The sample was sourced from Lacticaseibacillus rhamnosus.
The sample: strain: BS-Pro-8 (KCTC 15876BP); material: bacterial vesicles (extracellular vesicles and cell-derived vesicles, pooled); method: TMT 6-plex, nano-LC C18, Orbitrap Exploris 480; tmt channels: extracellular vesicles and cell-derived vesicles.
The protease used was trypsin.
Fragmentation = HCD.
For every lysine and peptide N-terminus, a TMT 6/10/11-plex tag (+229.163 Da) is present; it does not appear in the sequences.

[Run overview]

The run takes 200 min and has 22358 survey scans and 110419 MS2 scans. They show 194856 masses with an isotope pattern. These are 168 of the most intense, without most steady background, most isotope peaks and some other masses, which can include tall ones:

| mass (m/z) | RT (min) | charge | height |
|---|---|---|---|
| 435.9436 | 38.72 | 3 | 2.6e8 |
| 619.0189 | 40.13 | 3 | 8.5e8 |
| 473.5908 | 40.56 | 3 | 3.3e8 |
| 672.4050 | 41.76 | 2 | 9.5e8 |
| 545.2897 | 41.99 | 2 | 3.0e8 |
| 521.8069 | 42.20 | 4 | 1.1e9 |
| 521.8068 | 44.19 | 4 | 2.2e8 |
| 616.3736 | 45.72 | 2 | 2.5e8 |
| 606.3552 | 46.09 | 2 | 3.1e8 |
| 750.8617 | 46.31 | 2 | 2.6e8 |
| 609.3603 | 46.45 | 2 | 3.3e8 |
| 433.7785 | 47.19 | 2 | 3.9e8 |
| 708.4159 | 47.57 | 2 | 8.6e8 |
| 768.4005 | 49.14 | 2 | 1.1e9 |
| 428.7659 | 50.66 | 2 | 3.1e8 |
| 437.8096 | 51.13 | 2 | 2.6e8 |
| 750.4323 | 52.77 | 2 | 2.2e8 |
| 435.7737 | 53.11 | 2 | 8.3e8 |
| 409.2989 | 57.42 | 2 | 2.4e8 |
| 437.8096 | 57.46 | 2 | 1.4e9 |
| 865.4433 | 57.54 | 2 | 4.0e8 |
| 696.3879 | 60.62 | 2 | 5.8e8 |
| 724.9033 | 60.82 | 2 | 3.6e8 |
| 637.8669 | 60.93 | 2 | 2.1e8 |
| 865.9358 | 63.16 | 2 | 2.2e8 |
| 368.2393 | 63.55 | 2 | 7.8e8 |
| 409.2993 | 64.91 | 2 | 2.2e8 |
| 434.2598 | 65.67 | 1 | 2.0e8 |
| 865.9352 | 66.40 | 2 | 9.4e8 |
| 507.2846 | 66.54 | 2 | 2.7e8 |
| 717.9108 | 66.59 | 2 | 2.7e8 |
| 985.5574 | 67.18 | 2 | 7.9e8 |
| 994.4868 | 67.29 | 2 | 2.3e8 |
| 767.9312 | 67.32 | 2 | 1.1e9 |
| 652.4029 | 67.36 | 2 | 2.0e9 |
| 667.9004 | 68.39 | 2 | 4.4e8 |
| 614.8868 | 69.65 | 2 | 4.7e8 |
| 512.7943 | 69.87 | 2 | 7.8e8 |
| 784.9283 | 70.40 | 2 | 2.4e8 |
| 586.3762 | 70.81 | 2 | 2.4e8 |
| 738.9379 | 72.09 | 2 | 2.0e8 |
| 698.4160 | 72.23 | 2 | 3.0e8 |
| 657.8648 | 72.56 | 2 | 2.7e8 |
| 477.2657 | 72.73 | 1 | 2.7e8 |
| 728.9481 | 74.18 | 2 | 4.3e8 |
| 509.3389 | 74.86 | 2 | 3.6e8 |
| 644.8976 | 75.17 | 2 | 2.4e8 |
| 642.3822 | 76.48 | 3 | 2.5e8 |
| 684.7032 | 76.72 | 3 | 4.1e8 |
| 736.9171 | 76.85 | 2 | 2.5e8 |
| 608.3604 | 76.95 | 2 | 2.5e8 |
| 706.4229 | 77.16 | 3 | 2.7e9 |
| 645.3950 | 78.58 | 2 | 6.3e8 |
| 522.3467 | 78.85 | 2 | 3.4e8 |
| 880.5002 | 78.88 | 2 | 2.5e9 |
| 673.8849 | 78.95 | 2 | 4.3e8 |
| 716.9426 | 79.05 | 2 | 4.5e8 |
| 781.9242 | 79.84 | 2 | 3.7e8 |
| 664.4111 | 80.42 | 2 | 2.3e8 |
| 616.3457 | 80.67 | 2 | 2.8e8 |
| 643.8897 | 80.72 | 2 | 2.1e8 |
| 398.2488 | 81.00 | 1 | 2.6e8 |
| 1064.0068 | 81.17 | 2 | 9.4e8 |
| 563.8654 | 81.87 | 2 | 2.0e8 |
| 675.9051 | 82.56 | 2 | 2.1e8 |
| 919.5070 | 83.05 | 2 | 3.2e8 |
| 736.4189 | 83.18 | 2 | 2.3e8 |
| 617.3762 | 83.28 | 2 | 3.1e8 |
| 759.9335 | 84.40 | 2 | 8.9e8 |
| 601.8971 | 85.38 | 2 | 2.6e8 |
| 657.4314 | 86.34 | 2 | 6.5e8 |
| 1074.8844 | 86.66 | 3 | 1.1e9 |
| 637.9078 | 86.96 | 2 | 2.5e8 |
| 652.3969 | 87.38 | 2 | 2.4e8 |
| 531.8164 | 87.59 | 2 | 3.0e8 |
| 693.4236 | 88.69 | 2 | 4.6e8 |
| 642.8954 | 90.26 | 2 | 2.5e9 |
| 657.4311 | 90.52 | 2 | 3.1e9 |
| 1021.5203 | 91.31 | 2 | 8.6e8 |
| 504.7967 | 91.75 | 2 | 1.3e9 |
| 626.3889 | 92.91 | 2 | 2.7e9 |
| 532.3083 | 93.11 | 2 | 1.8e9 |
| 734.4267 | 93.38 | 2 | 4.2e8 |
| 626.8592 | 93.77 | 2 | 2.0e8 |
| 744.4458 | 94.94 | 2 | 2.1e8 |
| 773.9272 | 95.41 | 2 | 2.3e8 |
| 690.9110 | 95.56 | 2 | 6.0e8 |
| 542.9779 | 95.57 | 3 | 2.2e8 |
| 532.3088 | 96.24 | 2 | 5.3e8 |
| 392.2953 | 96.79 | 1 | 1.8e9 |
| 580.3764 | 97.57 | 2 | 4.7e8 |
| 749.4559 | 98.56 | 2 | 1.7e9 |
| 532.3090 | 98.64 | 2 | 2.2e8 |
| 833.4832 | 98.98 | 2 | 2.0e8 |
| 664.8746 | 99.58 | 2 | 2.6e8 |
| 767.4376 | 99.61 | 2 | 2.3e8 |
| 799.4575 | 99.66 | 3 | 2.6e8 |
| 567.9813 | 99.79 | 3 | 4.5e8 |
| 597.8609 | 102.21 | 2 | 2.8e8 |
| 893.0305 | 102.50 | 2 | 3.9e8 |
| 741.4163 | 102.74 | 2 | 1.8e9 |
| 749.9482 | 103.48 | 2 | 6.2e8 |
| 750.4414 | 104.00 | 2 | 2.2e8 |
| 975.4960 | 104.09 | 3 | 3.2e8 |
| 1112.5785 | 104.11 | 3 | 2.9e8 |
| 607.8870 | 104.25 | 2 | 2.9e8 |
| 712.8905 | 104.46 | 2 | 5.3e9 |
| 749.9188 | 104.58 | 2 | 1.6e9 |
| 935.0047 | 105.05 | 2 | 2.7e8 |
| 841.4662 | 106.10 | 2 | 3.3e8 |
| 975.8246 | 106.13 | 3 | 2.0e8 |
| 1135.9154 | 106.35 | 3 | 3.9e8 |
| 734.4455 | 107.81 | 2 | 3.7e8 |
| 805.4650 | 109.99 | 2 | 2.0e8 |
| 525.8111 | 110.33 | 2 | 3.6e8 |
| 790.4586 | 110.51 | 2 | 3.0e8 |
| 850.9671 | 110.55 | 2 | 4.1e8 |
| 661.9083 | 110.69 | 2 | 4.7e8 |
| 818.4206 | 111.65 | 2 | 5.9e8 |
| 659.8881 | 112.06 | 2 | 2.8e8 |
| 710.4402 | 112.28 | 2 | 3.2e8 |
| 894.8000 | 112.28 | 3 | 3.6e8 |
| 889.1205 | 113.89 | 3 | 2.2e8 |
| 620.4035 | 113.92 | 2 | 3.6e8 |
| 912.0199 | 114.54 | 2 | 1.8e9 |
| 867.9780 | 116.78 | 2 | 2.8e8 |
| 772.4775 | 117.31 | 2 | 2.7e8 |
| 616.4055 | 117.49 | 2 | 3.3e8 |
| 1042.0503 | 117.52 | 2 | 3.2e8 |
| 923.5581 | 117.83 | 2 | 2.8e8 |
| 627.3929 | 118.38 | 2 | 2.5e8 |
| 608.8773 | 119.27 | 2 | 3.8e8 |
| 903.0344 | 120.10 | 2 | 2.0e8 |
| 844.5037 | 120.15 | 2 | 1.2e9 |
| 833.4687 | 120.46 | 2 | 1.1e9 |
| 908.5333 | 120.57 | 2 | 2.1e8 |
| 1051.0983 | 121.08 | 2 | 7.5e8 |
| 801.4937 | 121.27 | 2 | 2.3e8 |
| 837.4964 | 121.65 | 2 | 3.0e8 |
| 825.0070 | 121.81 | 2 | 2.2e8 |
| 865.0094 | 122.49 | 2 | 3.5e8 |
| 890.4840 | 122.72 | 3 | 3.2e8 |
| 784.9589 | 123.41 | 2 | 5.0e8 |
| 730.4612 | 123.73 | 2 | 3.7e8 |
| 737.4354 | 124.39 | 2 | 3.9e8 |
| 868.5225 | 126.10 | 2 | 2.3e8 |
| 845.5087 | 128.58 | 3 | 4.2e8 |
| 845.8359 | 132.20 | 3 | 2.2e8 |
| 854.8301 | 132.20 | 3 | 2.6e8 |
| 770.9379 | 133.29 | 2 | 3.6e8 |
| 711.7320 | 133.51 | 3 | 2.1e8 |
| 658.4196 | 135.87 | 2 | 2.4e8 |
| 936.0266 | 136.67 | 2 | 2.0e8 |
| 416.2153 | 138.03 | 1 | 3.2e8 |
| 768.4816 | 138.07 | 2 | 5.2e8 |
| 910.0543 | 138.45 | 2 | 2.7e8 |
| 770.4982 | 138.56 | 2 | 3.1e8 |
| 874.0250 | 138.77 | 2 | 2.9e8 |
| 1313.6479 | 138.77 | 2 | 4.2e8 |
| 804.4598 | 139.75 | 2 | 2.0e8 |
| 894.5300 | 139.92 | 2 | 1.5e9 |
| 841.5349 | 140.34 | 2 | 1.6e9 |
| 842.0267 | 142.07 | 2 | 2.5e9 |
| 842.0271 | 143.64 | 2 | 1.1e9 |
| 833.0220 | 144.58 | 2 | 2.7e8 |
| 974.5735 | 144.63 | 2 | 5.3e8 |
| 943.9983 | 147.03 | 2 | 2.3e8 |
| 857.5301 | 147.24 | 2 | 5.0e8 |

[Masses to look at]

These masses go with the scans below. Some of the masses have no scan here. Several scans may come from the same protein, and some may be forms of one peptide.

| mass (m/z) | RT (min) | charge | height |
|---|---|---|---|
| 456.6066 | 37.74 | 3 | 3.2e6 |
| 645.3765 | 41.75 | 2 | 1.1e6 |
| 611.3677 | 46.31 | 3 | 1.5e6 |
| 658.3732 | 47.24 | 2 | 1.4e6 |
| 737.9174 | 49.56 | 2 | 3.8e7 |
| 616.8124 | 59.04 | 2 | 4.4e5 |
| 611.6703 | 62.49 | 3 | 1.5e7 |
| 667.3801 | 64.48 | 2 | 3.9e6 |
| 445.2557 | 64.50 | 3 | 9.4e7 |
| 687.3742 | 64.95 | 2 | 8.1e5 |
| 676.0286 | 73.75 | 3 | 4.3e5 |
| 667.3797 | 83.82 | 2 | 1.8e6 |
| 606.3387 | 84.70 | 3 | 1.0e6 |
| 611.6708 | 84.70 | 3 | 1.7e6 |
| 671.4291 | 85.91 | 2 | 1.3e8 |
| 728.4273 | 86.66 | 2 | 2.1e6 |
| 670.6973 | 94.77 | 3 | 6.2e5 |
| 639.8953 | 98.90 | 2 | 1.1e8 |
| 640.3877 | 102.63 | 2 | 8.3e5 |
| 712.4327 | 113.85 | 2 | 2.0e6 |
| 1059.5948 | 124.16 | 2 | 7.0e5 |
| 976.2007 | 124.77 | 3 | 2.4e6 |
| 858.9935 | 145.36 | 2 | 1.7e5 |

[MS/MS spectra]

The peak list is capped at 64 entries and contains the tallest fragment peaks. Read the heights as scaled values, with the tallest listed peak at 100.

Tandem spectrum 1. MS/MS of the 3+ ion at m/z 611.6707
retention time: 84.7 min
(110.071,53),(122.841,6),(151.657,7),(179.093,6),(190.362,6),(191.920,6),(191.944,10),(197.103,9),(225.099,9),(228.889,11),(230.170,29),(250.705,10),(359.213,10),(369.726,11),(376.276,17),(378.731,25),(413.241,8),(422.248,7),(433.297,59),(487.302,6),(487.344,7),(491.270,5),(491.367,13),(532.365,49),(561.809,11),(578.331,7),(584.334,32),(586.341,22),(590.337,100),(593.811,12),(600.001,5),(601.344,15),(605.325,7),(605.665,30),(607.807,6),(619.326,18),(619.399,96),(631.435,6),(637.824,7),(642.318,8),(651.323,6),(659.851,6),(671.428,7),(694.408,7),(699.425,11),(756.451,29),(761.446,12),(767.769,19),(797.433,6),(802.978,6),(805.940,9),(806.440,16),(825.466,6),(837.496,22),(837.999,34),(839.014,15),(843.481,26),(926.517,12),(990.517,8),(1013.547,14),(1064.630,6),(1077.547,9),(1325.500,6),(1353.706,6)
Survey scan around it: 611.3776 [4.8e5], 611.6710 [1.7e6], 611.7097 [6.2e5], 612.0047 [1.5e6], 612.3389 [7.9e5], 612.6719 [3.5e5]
Fragment assignments: 590.34 precursor-CH4SO+++ | 619.40 y4 | 433.30 y2 | 110.07 imm H | 532.37 y3 | 605.67 precursor-H2O+++ | 756.45 b5 | 230.17 whole tag | 843.48 b6 | 378.73 y5++ | 586.34 b3 | 376.28 y1 | 1013.55 b8-CH4SO | 926.52 b7-CH4SO | 699.43 b4 | 369.73 y5-H2O++ | 359.21 b1 | 1077.55 b8 | 197.10 int(SH-CO) | 225.10 int(SH) | 413.24 y6-H2O++ | 990.52 b7 | 642.32 b10-H2O++ | 422.25 y6++ | 671.43 a4 | 607.81 b9++ | 651.32 b10++ | 825.47 b6-H2O
ID: ELNIGSM[+15.9949]SHSVGK
Estimated confidence: confident
Lower-ranked matches: none found

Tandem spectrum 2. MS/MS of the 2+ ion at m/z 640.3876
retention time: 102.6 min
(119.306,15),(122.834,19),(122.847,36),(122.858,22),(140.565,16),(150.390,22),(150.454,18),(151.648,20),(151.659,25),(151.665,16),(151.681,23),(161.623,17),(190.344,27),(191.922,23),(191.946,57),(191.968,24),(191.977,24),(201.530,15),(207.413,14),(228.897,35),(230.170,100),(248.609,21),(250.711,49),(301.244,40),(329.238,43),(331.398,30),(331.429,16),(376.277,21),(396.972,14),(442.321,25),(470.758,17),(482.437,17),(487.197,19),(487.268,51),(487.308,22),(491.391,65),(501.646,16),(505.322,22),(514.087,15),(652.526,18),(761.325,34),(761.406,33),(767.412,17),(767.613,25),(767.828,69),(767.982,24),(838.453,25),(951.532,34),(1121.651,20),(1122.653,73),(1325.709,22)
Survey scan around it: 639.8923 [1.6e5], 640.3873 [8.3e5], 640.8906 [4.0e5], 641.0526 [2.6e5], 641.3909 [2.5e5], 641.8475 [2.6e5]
Fragment assignments: 230.17 whole tag | 329.24 b1 | 301.24 a1 | 951.53 y6 | 442.32 b2 | 838.45 y5 | 487.31 y2-H2O | 505.32 y2 | 376.28 y1 | 767.41 y4
ID: VLAFDQ[+0.9840]K
Estimated confidence: confident
Lower-ranked matches: none found

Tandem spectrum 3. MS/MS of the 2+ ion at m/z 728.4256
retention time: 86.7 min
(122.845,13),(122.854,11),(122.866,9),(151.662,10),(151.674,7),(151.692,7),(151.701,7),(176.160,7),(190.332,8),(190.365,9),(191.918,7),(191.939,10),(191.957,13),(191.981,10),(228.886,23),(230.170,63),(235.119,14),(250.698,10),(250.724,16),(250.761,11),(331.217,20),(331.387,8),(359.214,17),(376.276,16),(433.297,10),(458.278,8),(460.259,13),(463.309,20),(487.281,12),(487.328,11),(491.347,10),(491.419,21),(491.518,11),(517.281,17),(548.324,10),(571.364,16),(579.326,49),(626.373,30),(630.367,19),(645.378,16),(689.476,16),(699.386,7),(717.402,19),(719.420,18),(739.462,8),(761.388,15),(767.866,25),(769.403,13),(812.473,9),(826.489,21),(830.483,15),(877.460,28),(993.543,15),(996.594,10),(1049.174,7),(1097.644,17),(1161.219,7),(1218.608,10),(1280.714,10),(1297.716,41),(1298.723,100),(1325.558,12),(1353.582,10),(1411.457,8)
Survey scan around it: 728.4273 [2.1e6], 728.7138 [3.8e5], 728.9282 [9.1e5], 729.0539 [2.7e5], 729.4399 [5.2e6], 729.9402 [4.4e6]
Fragment assignments: 230.17 whole tag | 626.37 y3 | 826.49 y5 | 331.22 a1 | 463.31 y2 | 630.37 b4 | 717.40 b5 | 719.42 precursor-H2O++ | 359.21 b1 | 517.28 b3 | 1097.64 y8 | 376.28 y1 | 993.54 b7 | 830.48 b6 | 460.26 b2 | 996.59 y7 | 812.47 b6-H2O | 739.46 y4 | 699.39 b5-H2O
ID: ETGLSIYSK
Estimated confidence: confident
Lower-ranked matches: none found

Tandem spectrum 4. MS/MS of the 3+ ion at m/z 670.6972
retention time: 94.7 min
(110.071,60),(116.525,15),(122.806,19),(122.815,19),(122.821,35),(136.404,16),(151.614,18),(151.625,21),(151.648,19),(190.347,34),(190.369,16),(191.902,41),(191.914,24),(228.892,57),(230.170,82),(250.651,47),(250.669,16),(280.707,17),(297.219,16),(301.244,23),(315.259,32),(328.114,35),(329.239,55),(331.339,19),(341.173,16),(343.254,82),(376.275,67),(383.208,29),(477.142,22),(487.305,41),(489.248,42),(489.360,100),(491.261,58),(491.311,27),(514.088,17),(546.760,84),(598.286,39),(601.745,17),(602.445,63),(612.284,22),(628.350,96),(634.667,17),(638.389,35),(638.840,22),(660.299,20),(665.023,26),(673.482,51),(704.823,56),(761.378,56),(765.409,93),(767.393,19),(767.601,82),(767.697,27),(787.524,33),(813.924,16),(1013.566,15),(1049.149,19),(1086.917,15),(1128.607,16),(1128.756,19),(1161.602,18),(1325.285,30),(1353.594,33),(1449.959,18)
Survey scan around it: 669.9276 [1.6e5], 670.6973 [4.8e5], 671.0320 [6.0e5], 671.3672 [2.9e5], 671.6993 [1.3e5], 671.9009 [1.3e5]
Fragment assignments: 489.36 y2 | 628.35 b4 | 765.41 b5 | 546.76 b8++ | 230.17 whole tag | 376.28 y1 | 602.45 y3 | 110.07 imm H | 704.82 b11++ | 329.24 b1 | 673.48 y4 | 489.25 b7++ | 328.11 int(PDD) | 787.52 y5 | 383.21 b5++ | 665.02 precursor-NH3+++ | 301.24 a1 | 612.28 b9++ | 660.30 b10-H2O++
ID: VPSDHPDDMNAILK
Estimated confidence: confident
Lower-ranked matches: none found

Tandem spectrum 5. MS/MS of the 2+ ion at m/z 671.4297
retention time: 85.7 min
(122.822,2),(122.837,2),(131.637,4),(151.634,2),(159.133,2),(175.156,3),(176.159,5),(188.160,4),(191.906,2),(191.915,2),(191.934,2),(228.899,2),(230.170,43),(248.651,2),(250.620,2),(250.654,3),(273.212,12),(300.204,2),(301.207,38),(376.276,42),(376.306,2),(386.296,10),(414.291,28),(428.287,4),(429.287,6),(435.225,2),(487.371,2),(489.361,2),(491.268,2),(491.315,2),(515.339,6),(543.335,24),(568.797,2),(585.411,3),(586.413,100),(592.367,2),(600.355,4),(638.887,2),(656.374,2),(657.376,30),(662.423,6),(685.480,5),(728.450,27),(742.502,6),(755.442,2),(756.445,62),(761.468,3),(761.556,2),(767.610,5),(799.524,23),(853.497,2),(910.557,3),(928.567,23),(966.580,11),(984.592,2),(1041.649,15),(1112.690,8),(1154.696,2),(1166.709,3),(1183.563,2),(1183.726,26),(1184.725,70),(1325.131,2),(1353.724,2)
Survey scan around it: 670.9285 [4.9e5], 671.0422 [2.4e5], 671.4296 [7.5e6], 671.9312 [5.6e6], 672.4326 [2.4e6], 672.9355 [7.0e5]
Fragment assignments: 586.41 y3 | 756.45 b6 | 230.17 whole tag | 376.28 y1 | 301.21 b1 | 657.38 b5 | 414.29 b2 | 728.45 a6 | 543.34 b3 | 799.52 y6 | 928.57 y7 | 1041.65 y8 | 273.21 a1 | 966.58 b8 | 386.30 a2 | 662.42 precursor-H2O++ | 742.50 y5 | 515.34 a3 | 685.48 y4 | 600.36 b4 | 910.56 y7-H2O | 489.36 y2 | 853.50 b7
ID: AIEGGVPIK
Estimated confidence: confident
Lower-ranked matches: none found

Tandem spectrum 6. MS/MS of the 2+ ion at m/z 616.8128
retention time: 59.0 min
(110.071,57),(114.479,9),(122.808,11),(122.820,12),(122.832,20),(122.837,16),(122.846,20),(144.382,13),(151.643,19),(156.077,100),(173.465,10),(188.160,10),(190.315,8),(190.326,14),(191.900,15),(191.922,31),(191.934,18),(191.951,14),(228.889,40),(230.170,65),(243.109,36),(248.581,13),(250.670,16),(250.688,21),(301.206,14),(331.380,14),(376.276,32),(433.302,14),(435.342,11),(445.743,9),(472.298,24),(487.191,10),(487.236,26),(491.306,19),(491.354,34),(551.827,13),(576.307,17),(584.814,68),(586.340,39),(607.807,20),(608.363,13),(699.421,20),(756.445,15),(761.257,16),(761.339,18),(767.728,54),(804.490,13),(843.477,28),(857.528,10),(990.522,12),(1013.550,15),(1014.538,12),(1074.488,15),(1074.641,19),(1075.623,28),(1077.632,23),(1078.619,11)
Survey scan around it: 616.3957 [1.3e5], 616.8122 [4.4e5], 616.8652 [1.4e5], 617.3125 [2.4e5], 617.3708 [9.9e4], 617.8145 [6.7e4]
Compared with scan 1, the neutral mass is about 600.38 Da lighter. Shared peaks include scan 1's b3, b4, b5, b6 and b7.
Fragment assignments: 156.08 y1 | 584.81 precursor-CH4SO++ | 230.17 whole tag | 110.07 imm H | 586.34 b3 | 243.11 y2 | 843.48 b6 | 472.30 b2 | 607.81 precursor-H2O++ | 699.42 b4 | 1013.55 b8-CH4SO | 756.45 b5 | 990.52 b7
ID: ELNIGSM[+15.9949]SH
Estimated confidence: confident
Lower-ranked matches: none found

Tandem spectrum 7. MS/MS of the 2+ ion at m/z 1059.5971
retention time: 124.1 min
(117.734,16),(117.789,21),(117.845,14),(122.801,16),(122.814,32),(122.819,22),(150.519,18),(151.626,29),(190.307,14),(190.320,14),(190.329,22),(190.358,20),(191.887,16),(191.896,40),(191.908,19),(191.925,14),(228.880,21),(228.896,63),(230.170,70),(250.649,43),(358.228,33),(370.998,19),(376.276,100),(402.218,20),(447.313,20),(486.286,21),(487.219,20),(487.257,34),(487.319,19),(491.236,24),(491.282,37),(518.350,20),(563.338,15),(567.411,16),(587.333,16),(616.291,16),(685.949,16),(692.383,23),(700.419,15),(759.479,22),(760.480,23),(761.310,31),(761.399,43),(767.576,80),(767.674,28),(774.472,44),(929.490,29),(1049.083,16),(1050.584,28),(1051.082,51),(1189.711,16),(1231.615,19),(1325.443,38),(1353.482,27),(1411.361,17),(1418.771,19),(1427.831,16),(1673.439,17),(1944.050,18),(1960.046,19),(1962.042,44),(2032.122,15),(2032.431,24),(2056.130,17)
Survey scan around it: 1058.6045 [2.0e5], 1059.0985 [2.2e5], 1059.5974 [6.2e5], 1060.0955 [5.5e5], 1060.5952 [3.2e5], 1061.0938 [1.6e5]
Fragment assignments: 376.28 y1 | 230.17 whole tag | 1051.08 precursor-NH3++ | 358.23 b1 | 929.49 b6 | 1050.58 precursor-H2O++ | 760.48 y5 | 486.29 b2 | 518.35 y3 | 447.31 y2 | 1418.77 y11 | 587.33 b3 | 700.42 b4
ID: QQTINDLTSQLEAAK
Estimated confidence: confident
Lower-ranked matches: none found

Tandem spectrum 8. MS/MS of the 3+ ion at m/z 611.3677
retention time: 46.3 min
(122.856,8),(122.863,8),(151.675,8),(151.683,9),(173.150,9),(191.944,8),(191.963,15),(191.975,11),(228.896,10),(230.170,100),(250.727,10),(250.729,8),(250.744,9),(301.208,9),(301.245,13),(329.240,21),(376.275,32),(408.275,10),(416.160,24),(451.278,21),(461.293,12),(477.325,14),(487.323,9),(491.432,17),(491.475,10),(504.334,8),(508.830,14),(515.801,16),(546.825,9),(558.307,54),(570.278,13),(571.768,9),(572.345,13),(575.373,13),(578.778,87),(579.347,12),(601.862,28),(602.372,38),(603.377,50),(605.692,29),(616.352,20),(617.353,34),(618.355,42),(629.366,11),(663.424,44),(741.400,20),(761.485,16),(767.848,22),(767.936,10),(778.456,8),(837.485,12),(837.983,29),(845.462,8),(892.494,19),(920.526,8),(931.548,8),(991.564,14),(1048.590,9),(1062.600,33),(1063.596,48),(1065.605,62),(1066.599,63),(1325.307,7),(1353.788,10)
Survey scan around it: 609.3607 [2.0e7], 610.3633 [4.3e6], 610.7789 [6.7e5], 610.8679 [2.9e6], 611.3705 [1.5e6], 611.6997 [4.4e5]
Fragment assignments: 230.17 whole tag | 376.28 y1 | 605.69 precursor-NH3+++ | 451.28 b4++ | 515.80 b5++ | 572.35 b6++ | 575.37 y3 | 629.37 b7++ | 504.33 y2 | 931.55 y6
ID: KAQDELNAQK
Estimated confidence: fairly confident
Lower-ranked matches: none found

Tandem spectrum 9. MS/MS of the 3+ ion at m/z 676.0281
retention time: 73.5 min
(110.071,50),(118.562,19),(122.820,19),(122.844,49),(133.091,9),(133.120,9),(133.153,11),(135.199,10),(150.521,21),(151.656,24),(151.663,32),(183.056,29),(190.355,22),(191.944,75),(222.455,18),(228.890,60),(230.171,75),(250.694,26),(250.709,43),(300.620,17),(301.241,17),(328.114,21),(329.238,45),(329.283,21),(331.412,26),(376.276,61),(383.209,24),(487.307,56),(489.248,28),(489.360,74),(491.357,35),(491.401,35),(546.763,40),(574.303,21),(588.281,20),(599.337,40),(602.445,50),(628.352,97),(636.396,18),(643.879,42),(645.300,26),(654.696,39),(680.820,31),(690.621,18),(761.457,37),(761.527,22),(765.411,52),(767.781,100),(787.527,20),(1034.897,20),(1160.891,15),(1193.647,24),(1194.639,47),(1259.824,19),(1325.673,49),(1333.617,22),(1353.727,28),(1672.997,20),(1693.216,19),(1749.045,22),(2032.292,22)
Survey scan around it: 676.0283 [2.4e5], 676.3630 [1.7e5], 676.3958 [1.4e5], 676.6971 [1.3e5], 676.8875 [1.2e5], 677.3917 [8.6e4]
Relative to scan 4, this peptide measures about 15.99 Da heavier. Recurring here: scan 4's b5, b5++, b7++, b8++, y1, y2, y3 and y5.
Fragment assignments: 628.35 b4 | 230.17 whole tag | 489.36 y2 | 376.28 y1 | 765.41 b5 | 110.07 imm H | 602.45 y3 | 329.24 b1 | 546.76 b8++ | 654.70 precursor-CH4SO+++ | 489.25 b7++ | 383.21 b5++ | 328.11 int(PDD) | 574.30 y8-NH3++ | 787.53 y5 | 301.24 a1
ID: VPSDHPDDM[+15.9949]NAILK
Estimated confidence: confident
Lower-ranked matches: none found

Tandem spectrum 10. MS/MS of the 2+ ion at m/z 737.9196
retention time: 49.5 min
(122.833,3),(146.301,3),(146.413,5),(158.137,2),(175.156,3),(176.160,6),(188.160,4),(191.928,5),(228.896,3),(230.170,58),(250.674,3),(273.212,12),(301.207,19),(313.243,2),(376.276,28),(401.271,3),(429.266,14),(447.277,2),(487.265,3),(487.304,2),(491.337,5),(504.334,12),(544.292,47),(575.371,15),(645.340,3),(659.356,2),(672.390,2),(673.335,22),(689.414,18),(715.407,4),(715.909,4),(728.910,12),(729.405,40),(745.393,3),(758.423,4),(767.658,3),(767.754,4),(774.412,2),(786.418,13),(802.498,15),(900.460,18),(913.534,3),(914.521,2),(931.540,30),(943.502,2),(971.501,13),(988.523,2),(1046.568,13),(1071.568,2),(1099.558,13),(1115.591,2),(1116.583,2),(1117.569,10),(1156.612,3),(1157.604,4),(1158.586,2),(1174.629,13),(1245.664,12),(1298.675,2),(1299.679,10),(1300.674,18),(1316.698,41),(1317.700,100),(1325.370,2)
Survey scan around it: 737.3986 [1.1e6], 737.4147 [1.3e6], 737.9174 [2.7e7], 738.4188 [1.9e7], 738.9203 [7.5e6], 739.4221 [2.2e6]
Compared with scan 8, this peptide measures about 357.26 Da lighter. Recurring here: scan 8's y1, y2, y3 and y6.
Fragment assignments: 230.17 whole tag | 544.29 b3 | 729.41 precursor-NH3++ | 931.54 y6 | 376.28 y1 | 673.34 b4 | 301.21 b1 | 689.41 y4 | 900.46 b6 | 575.37 y3 | 802.50 y5 | 429.27 b2 | 1099.56 b8 | 1174.63 y8 | 786.42 b5 | 1046.57 y7 | 971.50 b7 | 273.21 a1 | 728.91 precursor-H2O++ | 504.33 y2 | 758.42 a5 | 1157.60 y8-NH3 | 401.27 a2 | 645.34 a4 | 913.53 y6-H2O | 1156.61 y8-H2O | 914.52 y6-NH3 | 1071.57 a8 | 672.39 y4-NH3 | 943.50 a7 | 487.30 y2-NH3
ID: AQDELNAQK
Estimated confidence: confident
Lower-ranked matches: none found

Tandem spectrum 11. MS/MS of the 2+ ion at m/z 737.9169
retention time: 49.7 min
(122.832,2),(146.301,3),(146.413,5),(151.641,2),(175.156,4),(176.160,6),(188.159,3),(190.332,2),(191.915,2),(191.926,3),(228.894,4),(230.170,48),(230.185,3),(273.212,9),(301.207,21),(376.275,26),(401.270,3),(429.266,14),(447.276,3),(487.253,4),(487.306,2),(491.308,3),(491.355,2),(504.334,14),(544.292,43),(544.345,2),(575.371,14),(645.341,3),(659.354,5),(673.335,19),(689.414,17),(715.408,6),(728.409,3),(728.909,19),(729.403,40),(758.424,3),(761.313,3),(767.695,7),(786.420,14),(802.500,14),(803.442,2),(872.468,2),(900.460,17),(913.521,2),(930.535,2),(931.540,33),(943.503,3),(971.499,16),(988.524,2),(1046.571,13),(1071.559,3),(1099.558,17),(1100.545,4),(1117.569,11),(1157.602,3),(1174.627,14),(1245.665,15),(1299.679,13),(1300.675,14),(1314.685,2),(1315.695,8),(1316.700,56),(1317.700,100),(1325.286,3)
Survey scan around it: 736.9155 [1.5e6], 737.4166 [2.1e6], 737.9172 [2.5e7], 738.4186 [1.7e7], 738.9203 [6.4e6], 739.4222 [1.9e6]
The same precursor as scan 10 and at about the same time. The peaks in common include that scan's y1, y2, y3, y4, y5, y6, y7 and y8.
Fragment assignments: 230.17 whole tag | 544.29 b3 | 729.40 precursor-NH3++ | 931.54 y6 | 376.28 y1 | 301.21 b1 | 673.34 b4 | 728.91 precursor-H2O++ | 689.41 y4 | 900.46 b6 | 1099.56 b8 | 971.50 b7 | 1174.63 y8 | 575.37 y3 | 504.33 y2 | 786.42 b5 | 802.50 y5 | 429.27 b2 | 1046.57 y7 | 273.21 a1 | 1071.56 a8 | 645.34 a4 | 401.27 a2 | 943.50 a7 | 758.42 a5 | 1157.60 y8-NH3 | 872.47 a6 | 487.31 y2-NH3
ID: AQDELNAQK
Estimated confidence: confident
Lower-ranked matches: none found

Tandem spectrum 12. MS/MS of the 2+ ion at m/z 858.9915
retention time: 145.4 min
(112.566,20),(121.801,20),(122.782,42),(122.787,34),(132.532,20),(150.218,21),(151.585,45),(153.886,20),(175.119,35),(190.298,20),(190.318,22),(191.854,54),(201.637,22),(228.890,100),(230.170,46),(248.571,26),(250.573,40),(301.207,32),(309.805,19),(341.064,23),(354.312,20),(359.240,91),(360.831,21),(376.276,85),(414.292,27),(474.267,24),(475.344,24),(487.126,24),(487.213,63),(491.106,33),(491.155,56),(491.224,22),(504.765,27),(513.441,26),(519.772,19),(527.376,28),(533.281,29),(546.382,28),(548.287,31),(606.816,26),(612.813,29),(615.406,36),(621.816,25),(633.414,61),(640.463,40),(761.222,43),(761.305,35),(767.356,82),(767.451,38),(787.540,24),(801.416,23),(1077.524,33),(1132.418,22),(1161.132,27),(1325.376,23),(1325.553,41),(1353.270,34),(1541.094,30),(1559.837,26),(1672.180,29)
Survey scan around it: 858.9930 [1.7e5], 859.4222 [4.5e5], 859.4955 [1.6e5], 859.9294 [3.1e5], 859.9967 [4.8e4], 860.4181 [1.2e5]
Fragment assignments: 359.24 y3 | 230.17 whole tag | 640.46 b4 | 175.12 y1 | 1077.52 y9 | 301.21 b1 | 527.38 b3 | 414.29 b2 | 474.27 y4 | 801.42 y7
ID: ALLLFETPEDALR
Estimated confidence: confident
Lower-ranked matches: none found

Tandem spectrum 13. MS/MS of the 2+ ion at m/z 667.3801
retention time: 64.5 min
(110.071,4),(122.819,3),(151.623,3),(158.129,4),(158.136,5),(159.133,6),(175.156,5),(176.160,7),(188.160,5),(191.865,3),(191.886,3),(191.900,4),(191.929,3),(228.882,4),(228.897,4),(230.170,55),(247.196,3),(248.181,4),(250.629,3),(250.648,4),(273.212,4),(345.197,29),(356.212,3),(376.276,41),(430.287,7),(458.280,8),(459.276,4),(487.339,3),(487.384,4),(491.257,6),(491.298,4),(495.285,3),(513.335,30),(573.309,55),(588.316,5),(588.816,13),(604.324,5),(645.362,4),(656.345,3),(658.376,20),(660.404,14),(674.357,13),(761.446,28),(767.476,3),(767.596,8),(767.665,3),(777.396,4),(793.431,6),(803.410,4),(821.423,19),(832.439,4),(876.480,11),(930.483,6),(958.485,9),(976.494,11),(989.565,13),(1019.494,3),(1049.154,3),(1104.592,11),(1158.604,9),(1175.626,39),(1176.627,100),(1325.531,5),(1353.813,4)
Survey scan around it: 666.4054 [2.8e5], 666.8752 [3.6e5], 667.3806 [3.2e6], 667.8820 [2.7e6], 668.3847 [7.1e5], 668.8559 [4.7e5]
Fragment assignments: 230.17 whole tag | 573.31 b3 | 376.28 y1 | 513.34 y2 | 345.20 b1 | 761.45 y4 | 658.38 precursor-H2O++ | 821.42 b5 | 660.40 y3 | 989.57 y6 | 674.36 b4 | 876.48 y5 | 958.49 b6 | 458.28 b2 | 430.29 a2 | 930.48 a6 | 793.43 a5 | 803.41 b5-H2O | 110.07 imm H | 495.29 y6++ | 656.35 b4-H2O
ID: DIDTFHK
Estimated confidence: confident
Lower-ranked matches: none found

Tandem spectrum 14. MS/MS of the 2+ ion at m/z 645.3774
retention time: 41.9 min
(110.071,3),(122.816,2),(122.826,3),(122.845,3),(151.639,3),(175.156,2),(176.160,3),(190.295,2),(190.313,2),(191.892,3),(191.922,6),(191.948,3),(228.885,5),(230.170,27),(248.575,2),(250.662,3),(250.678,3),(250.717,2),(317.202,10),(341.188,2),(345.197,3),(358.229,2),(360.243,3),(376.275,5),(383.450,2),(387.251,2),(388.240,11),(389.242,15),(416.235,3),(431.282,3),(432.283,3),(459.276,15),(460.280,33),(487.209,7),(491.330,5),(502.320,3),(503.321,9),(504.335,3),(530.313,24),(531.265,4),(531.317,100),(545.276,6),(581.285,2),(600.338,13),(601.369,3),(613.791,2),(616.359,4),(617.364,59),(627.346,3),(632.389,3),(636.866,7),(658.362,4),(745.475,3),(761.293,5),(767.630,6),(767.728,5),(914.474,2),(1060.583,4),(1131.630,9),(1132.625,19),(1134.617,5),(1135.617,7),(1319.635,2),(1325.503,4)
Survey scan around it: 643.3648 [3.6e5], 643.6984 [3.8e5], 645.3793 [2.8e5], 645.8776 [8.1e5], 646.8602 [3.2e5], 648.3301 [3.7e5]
Fragment assignments: 230.17 whole tag | 388.24 a2 | 317.20 a1 | 636.87 precursor-NH3++ | 545.28 b3 | 376.28 y1 | 658.36 b4 | 345.20 b1 | 504.34 y2 | 632.39 y3 | 745.48 y4 | 416.24 b2 | 914.47 b6
ID: DAEIQQK
Estimated confidence: fairly confident
Lower-ranked matches: none found

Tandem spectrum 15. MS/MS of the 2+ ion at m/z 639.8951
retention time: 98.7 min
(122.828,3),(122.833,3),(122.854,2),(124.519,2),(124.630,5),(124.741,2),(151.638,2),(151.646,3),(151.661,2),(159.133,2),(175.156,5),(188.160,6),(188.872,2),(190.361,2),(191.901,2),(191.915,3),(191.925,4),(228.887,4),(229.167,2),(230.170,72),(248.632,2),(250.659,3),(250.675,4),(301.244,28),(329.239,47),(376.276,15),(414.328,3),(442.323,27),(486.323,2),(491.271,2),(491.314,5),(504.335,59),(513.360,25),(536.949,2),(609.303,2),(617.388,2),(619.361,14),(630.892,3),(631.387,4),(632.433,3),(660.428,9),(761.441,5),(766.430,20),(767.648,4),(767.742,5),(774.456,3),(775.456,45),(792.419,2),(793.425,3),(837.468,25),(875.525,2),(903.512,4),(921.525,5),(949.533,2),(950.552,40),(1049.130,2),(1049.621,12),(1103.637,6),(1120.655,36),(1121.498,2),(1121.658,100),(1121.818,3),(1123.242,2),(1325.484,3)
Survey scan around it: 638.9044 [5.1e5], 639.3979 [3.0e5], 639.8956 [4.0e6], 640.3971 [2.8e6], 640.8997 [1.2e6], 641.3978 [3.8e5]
Compared with scan 2, the neutral mass is about 0.99 Da lighter. The peaks in common include scan 2's b1, b2 and y1. Moved by the same mass: that scan's y2 to 504.34, y4 to 766.43, y5 to 837.47, y6 to 950.55.
Fragment assignments: 230.17 whole tag | 504.34 y2 | 329.24 b1 | 775.46 b5 | 950.55 y6 | 301.24 a1 | 442.32 b2 | 837.47 y5 | 513.36 b3 | 766.43 y4 | 376.28 y1 | 619.36 y3 | 660.43 b4 | 903.51 b6 | 631.39 precursor-NH3++ | 414.33 a2 | 630.89 precursor-H2O++ | 632.43 a4 | 875.53 a6 | 486.32 y2-H2O
ID: VLAFDQK
Estimated confidence: confident
Lower-ranked matches: none found

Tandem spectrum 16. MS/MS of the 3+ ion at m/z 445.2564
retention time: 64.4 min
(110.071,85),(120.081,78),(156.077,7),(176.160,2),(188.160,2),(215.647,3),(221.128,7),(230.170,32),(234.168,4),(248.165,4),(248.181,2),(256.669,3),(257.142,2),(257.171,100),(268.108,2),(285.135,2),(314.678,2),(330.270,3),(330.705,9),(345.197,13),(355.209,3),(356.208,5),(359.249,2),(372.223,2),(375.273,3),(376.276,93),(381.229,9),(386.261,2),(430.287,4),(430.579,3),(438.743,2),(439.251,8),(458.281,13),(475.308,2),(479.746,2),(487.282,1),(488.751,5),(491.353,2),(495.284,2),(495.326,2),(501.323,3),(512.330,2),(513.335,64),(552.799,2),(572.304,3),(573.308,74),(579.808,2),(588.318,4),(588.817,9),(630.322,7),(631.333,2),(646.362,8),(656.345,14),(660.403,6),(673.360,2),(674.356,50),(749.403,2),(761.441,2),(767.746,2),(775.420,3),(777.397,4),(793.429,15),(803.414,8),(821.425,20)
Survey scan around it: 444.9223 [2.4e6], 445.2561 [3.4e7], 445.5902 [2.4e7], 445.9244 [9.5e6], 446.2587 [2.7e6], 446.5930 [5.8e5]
Same neutral mass as scan 13, at another charge and at about the same time. The peaks in common include that scan's b2, b3, b4, b5, y1, y2, y3 and y6++.
Fragment assignments: 257.17 y2++ | 376.28 y1 | 110.07 imm H | 120.08 imm F | 573.31 b3 | 513.34 y2 | 674.36 b4 | 230.17 whole tag | 821.43 b5 | 793.43 a5 | 656.35 b4-H2O | 458.28 b2 | 345.20 b1 | 330.71 y3++ | 381.23 y4++ | 646.36 a4 | 803.41 b5-H2O | 439.25 precursor-H2O+++ | 660.40 y3 | 430.29 a2 | 359.25 y1-NH3 | 285.14 int(FH) | 438.74 y5++ | 495.33 y2-H2O | 257.14 int(FH-CO) | 495.28 y6++ | 372.22 y4-H2O++ | 479.75 b6++
ID: DIDTFHK
Estimated confidence: confident
Lower-ranked matches: none found

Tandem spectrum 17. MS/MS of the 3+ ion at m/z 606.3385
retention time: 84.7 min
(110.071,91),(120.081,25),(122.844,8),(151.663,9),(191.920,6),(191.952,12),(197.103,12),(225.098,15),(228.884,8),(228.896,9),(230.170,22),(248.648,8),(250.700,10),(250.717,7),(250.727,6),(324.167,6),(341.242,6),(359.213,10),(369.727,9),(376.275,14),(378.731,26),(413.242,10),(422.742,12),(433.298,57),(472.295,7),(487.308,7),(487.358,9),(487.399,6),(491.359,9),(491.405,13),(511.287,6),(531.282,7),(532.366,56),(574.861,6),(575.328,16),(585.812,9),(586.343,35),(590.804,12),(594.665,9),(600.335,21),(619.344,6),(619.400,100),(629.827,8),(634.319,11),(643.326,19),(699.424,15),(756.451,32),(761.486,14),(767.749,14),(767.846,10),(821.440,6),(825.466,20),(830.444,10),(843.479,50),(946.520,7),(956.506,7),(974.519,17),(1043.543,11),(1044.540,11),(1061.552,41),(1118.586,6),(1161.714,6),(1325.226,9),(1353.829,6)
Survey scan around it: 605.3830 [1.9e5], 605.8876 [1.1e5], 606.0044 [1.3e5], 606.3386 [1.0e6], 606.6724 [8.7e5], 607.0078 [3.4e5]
Against scan 1, this peptide measures about 16.00 Da lighter. Recurring here: that scan's b4, b5, b6, y1, y2, y3, y4 and y5++. Shifted by that mass, divided by the ion's charge: that scan's b7 to 974.52, b8 to 1061.55, b10++ to 643.33.
Fragment assignments: 619.40 y4 | 110.07 imm H | 433.30 y2 | 532.37 y3 | 843.48 b6 | 1061.55 b8 | 586.34 b3 | 756.45 b5 | 378.73 y5++ | 230.17 whole tag | 600.34 precursor-H2O+++ | 825.47 b6-H2O | 643.33 b10++ | 974.52 b7 | 225.10 int(SH) | 699.42 b4 | 376.28 y1 | 590.80 b9-H2O++ | 197.10 int(SH-CO) | 634.32 b10-H2O++ | 1044.54 b8-H2O 13C | 1043.54 b8-H2O | 413.24 y6-H2O++ | 359.21 b1 | 369.73 y5-H2O++ | 531.28 y8++ | 946.52 a7 | 472.30 b2 | 956.51 b7-H2O | 1118.59 y9 | 324.17 int(HSV)
ID: ELNIGSMSHSVGK
Estimated confidence: confident
Lower-ranked matches: none found

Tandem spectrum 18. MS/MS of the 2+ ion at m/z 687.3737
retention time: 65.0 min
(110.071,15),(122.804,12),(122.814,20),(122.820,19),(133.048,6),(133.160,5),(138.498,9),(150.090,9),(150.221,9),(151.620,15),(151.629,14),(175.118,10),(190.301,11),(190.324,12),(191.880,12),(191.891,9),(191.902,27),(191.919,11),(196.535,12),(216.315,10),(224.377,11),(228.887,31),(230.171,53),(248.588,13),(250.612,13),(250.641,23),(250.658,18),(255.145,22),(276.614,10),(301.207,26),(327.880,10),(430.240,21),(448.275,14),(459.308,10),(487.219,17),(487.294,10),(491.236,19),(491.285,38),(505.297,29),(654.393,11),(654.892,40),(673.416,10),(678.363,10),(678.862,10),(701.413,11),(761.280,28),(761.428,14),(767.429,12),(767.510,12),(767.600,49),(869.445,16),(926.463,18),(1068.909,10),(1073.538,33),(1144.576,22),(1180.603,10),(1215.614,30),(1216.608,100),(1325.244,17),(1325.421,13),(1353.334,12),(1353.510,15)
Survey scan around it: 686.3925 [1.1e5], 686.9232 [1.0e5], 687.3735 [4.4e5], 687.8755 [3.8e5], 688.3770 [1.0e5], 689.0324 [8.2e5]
Fragment assignments: 230.17 whole tag | 1073.54 y10 | 505.30 b3 | 301.21 b1 | 255.15 y2-NH3 | 430.24 y4 | 926.46 y9 | 869.45 y8 | 448.28 b2 | 701.41 b5 | 678.86 precursor-NH3++ | 678.36 precursor-H2O++ | 175.12 y1
ID: AFGPVNESAPR
Estimated confidence: confident
Lower-ranked matches: none found

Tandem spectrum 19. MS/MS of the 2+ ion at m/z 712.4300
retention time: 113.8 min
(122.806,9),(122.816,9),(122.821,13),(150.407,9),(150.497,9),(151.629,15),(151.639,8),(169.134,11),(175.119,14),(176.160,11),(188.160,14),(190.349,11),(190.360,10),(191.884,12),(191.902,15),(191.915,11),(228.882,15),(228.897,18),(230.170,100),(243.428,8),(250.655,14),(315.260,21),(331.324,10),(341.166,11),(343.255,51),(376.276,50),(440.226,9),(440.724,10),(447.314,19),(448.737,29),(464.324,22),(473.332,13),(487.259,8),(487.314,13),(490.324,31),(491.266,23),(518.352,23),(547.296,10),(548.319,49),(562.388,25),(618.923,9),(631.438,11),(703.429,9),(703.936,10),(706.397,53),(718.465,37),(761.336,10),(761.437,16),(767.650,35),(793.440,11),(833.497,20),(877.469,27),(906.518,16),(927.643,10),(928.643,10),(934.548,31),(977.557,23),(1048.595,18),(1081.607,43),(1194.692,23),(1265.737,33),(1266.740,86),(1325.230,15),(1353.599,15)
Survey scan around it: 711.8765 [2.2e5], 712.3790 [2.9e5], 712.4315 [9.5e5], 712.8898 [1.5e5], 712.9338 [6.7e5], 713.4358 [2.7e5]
Fragment assignments: 230.17 whole tag | 706.40 b4 | 343.26 b1 | 376.28 y1 | 1081.61 y8 | 718.47 y5 | 934.55 y7 | 490.32 b2 | 977.56 b7 | 518.35 y3 | 315.26 a1 | 833.50 y6 | 447.31 y2 | 1048.60 b8 | 906.52 b6 | 793.44 b5 | 631.44 y4 | 703.94 precursor-H2O++ 13C | 703.43 precursor-H2O++
ID: IFTDSLAAK
Estimated confidence: confident
Lower-ranked matches: none found

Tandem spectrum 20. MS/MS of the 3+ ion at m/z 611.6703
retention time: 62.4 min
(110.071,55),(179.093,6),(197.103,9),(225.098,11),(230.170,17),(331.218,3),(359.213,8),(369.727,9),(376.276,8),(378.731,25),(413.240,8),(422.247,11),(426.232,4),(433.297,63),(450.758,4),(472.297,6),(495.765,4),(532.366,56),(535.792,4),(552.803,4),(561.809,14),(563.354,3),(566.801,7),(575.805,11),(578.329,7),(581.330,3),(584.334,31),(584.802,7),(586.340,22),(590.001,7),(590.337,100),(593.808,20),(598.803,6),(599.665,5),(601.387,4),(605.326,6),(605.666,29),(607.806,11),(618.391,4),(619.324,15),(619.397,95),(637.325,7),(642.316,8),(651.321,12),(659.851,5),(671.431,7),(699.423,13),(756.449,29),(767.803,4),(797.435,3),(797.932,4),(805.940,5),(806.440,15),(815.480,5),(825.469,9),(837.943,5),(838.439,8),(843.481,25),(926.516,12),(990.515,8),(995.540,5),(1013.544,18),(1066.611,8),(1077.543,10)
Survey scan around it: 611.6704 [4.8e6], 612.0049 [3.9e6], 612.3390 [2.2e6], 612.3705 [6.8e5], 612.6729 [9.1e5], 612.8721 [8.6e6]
Same precursor as scan 1, but 22 min earlier. Recurring here: scan 1's b9++, b10++, y1, y2, y3, y4, y5++ and y6++.
Fragment assignments: 590.34 precursor-CH4SO+++ | 619.40 y4 | 433.30 y2 | 532.37 y3 | 110.07 imm H | 605.67 precursor-H2O+++ | 756.45 b5 | 843.48 b6 | 378.73 y5++ | 586.34 b3 | 1013.54 b8-CH4SO | 230.17 whole tag | 699.42 b4 | 651.32 b10++ | 926.52 b7-CH4SO | 225.10 int(SH) | 422.25 y6++ | 607.81 b9++ | 1077.54 b8 | 369.73 y5-H2O++ | 197.10 int(SH-CO) | 825.47 b6-H2O | 376.28 y1 | 359.21 b1 | 642.32 b10-H2O++ | 413.24 y6-H2O++ | 990.52 b7 | 671.43 a4 | 598.80 b9-H2O++ | 472.30 b2 | 815.48 a6 | 495.77 y7++ | 601.39 y4-H2O | 331.22 a1
ID: ELNIGSM[+15.9949]SHSVGK
Estimated confidence: confident
Lower-ranked matches: none found

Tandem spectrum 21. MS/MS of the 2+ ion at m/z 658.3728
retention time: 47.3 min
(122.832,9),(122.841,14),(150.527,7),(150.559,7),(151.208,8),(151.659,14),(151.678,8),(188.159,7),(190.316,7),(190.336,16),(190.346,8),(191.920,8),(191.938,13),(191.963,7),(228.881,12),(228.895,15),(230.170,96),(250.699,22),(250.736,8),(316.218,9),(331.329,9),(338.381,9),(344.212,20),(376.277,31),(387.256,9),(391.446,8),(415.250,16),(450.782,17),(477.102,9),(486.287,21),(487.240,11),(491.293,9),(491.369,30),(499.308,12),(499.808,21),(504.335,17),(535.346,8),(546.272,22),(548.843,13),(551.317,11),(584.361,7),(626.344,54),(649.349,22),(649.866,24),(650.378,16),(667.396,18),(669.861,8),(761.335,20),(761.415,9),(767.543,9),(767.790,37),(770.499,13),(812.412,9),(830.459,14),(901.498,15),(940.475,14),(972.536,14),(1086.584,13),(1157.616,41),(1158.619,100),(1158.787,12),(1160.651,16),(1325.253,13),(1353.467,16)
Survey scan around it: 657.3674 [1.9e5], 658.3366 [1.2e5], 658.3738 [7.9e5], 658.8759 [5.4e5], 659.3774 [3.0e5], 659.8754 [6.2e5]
Fragment assignments: 230.17 whole tag | 376.28 y1 | 649.87 precursor-NH3++ | 649.35 b4 | 486.29 b3 | 344.21 b1 | 667.40 y3 | 504.34 y2 | 415.25 b2 | 901.50 y5 | 940.48 b6 | 972.54 y6 | 830.46 y4 | 387.26 a2 | 812.41 b5 | 316.22 a1
ID: NAAYYQK
Estimated confidence: confident
Lower-ranked matches: none found

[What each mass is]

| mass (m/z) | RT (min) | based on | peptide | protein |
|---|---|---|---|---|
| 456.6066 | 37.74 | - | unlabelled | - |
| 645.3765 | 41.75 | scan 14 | DAEIQQK | Endonuclease (A0AB74IDB0) |
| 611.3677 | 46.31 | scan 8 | KAQDELNAQK | manX |
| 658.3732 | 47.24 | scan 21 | NAAYYQK | Zinc ABC transporter substrate-binding protein (A0A7Y7QIJ4) |
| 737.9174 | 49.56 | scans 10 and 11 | AQDELNAQK | manX |
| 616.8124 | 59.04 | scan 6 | ELNIGSM[+15.9949]SH | manX |
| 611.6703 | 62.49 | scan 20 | ELNIGSM[+15.9949]SHSVGK | manX |
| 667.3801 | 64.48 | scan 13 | DIDTFHK | manX |
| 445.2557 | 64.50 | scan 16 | DIDTFHK | manX |
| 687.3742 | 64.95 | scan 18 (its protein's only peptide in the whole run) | AFGPVNESAPR | Glycosyl hydrolase family 30 (A0AAP8J1G9) (rests on one peptide) |
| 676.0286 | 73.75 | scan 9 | VPSDHPDDM[+15.9949]NAILK | manX |
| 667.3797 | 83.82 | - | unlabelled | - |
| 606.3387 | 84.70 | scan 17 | ELNIGSMSHSVGK | manX |
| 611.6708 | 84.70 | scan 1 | ELNIGSM[+15.9949]SHSVGK | manX |
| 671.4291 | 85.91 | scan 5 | AIEGGVPIK | manX |
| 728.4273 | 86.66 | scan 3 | ETGLSIYSK | Zinc ABC transporter substrate-binding protein (A0A7Y7QIJ4) |
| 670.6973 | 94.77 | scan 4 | VPSDHPDDMNAILK | manX |
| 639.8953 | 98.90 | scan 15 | VLAFDQK | manX |
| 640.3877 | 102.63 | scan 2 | VLAFDQ[+0.9840]K | manX |
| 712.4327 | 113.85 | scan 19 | IFTDSLAAK | Zinc ABC transporter substrate-binding protein (A0A7Y7QIJ4) |
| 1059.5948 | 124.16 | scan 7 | QQTINDLTSQLEAAK | Endonuclease (A0AB74IDB0) |
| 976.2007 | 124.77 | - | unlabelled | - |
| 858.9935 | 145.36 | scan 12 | ALLLFETPEDALR | manX |

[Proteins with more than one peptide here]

- Scans 1, 2, 4, 5, 6, 8, 9, 10, 11, 12, 13, 15, 16, 17 and 20: 9 peptides of PTS system mannose-specific EIIAB component (manX, A0A0D6U8M1). These scans cover residues 236-270, 276-289 and 302-325 of its 325 residues.
- Scans 3, 19 and 21: 3 peptides of Zinc ABC transporter substrate-binding protein (HWN39_13840, A0A7Y7QIJ4). These scans cover residues 169-175 and 272-289 of its 313 residues.
- Scans 7 and 14: 2 peptides of Endonuclease (E6L36_09225, A0AB74IDB0). These scans cover residues 85-91 and 110-124 of its 154 residues.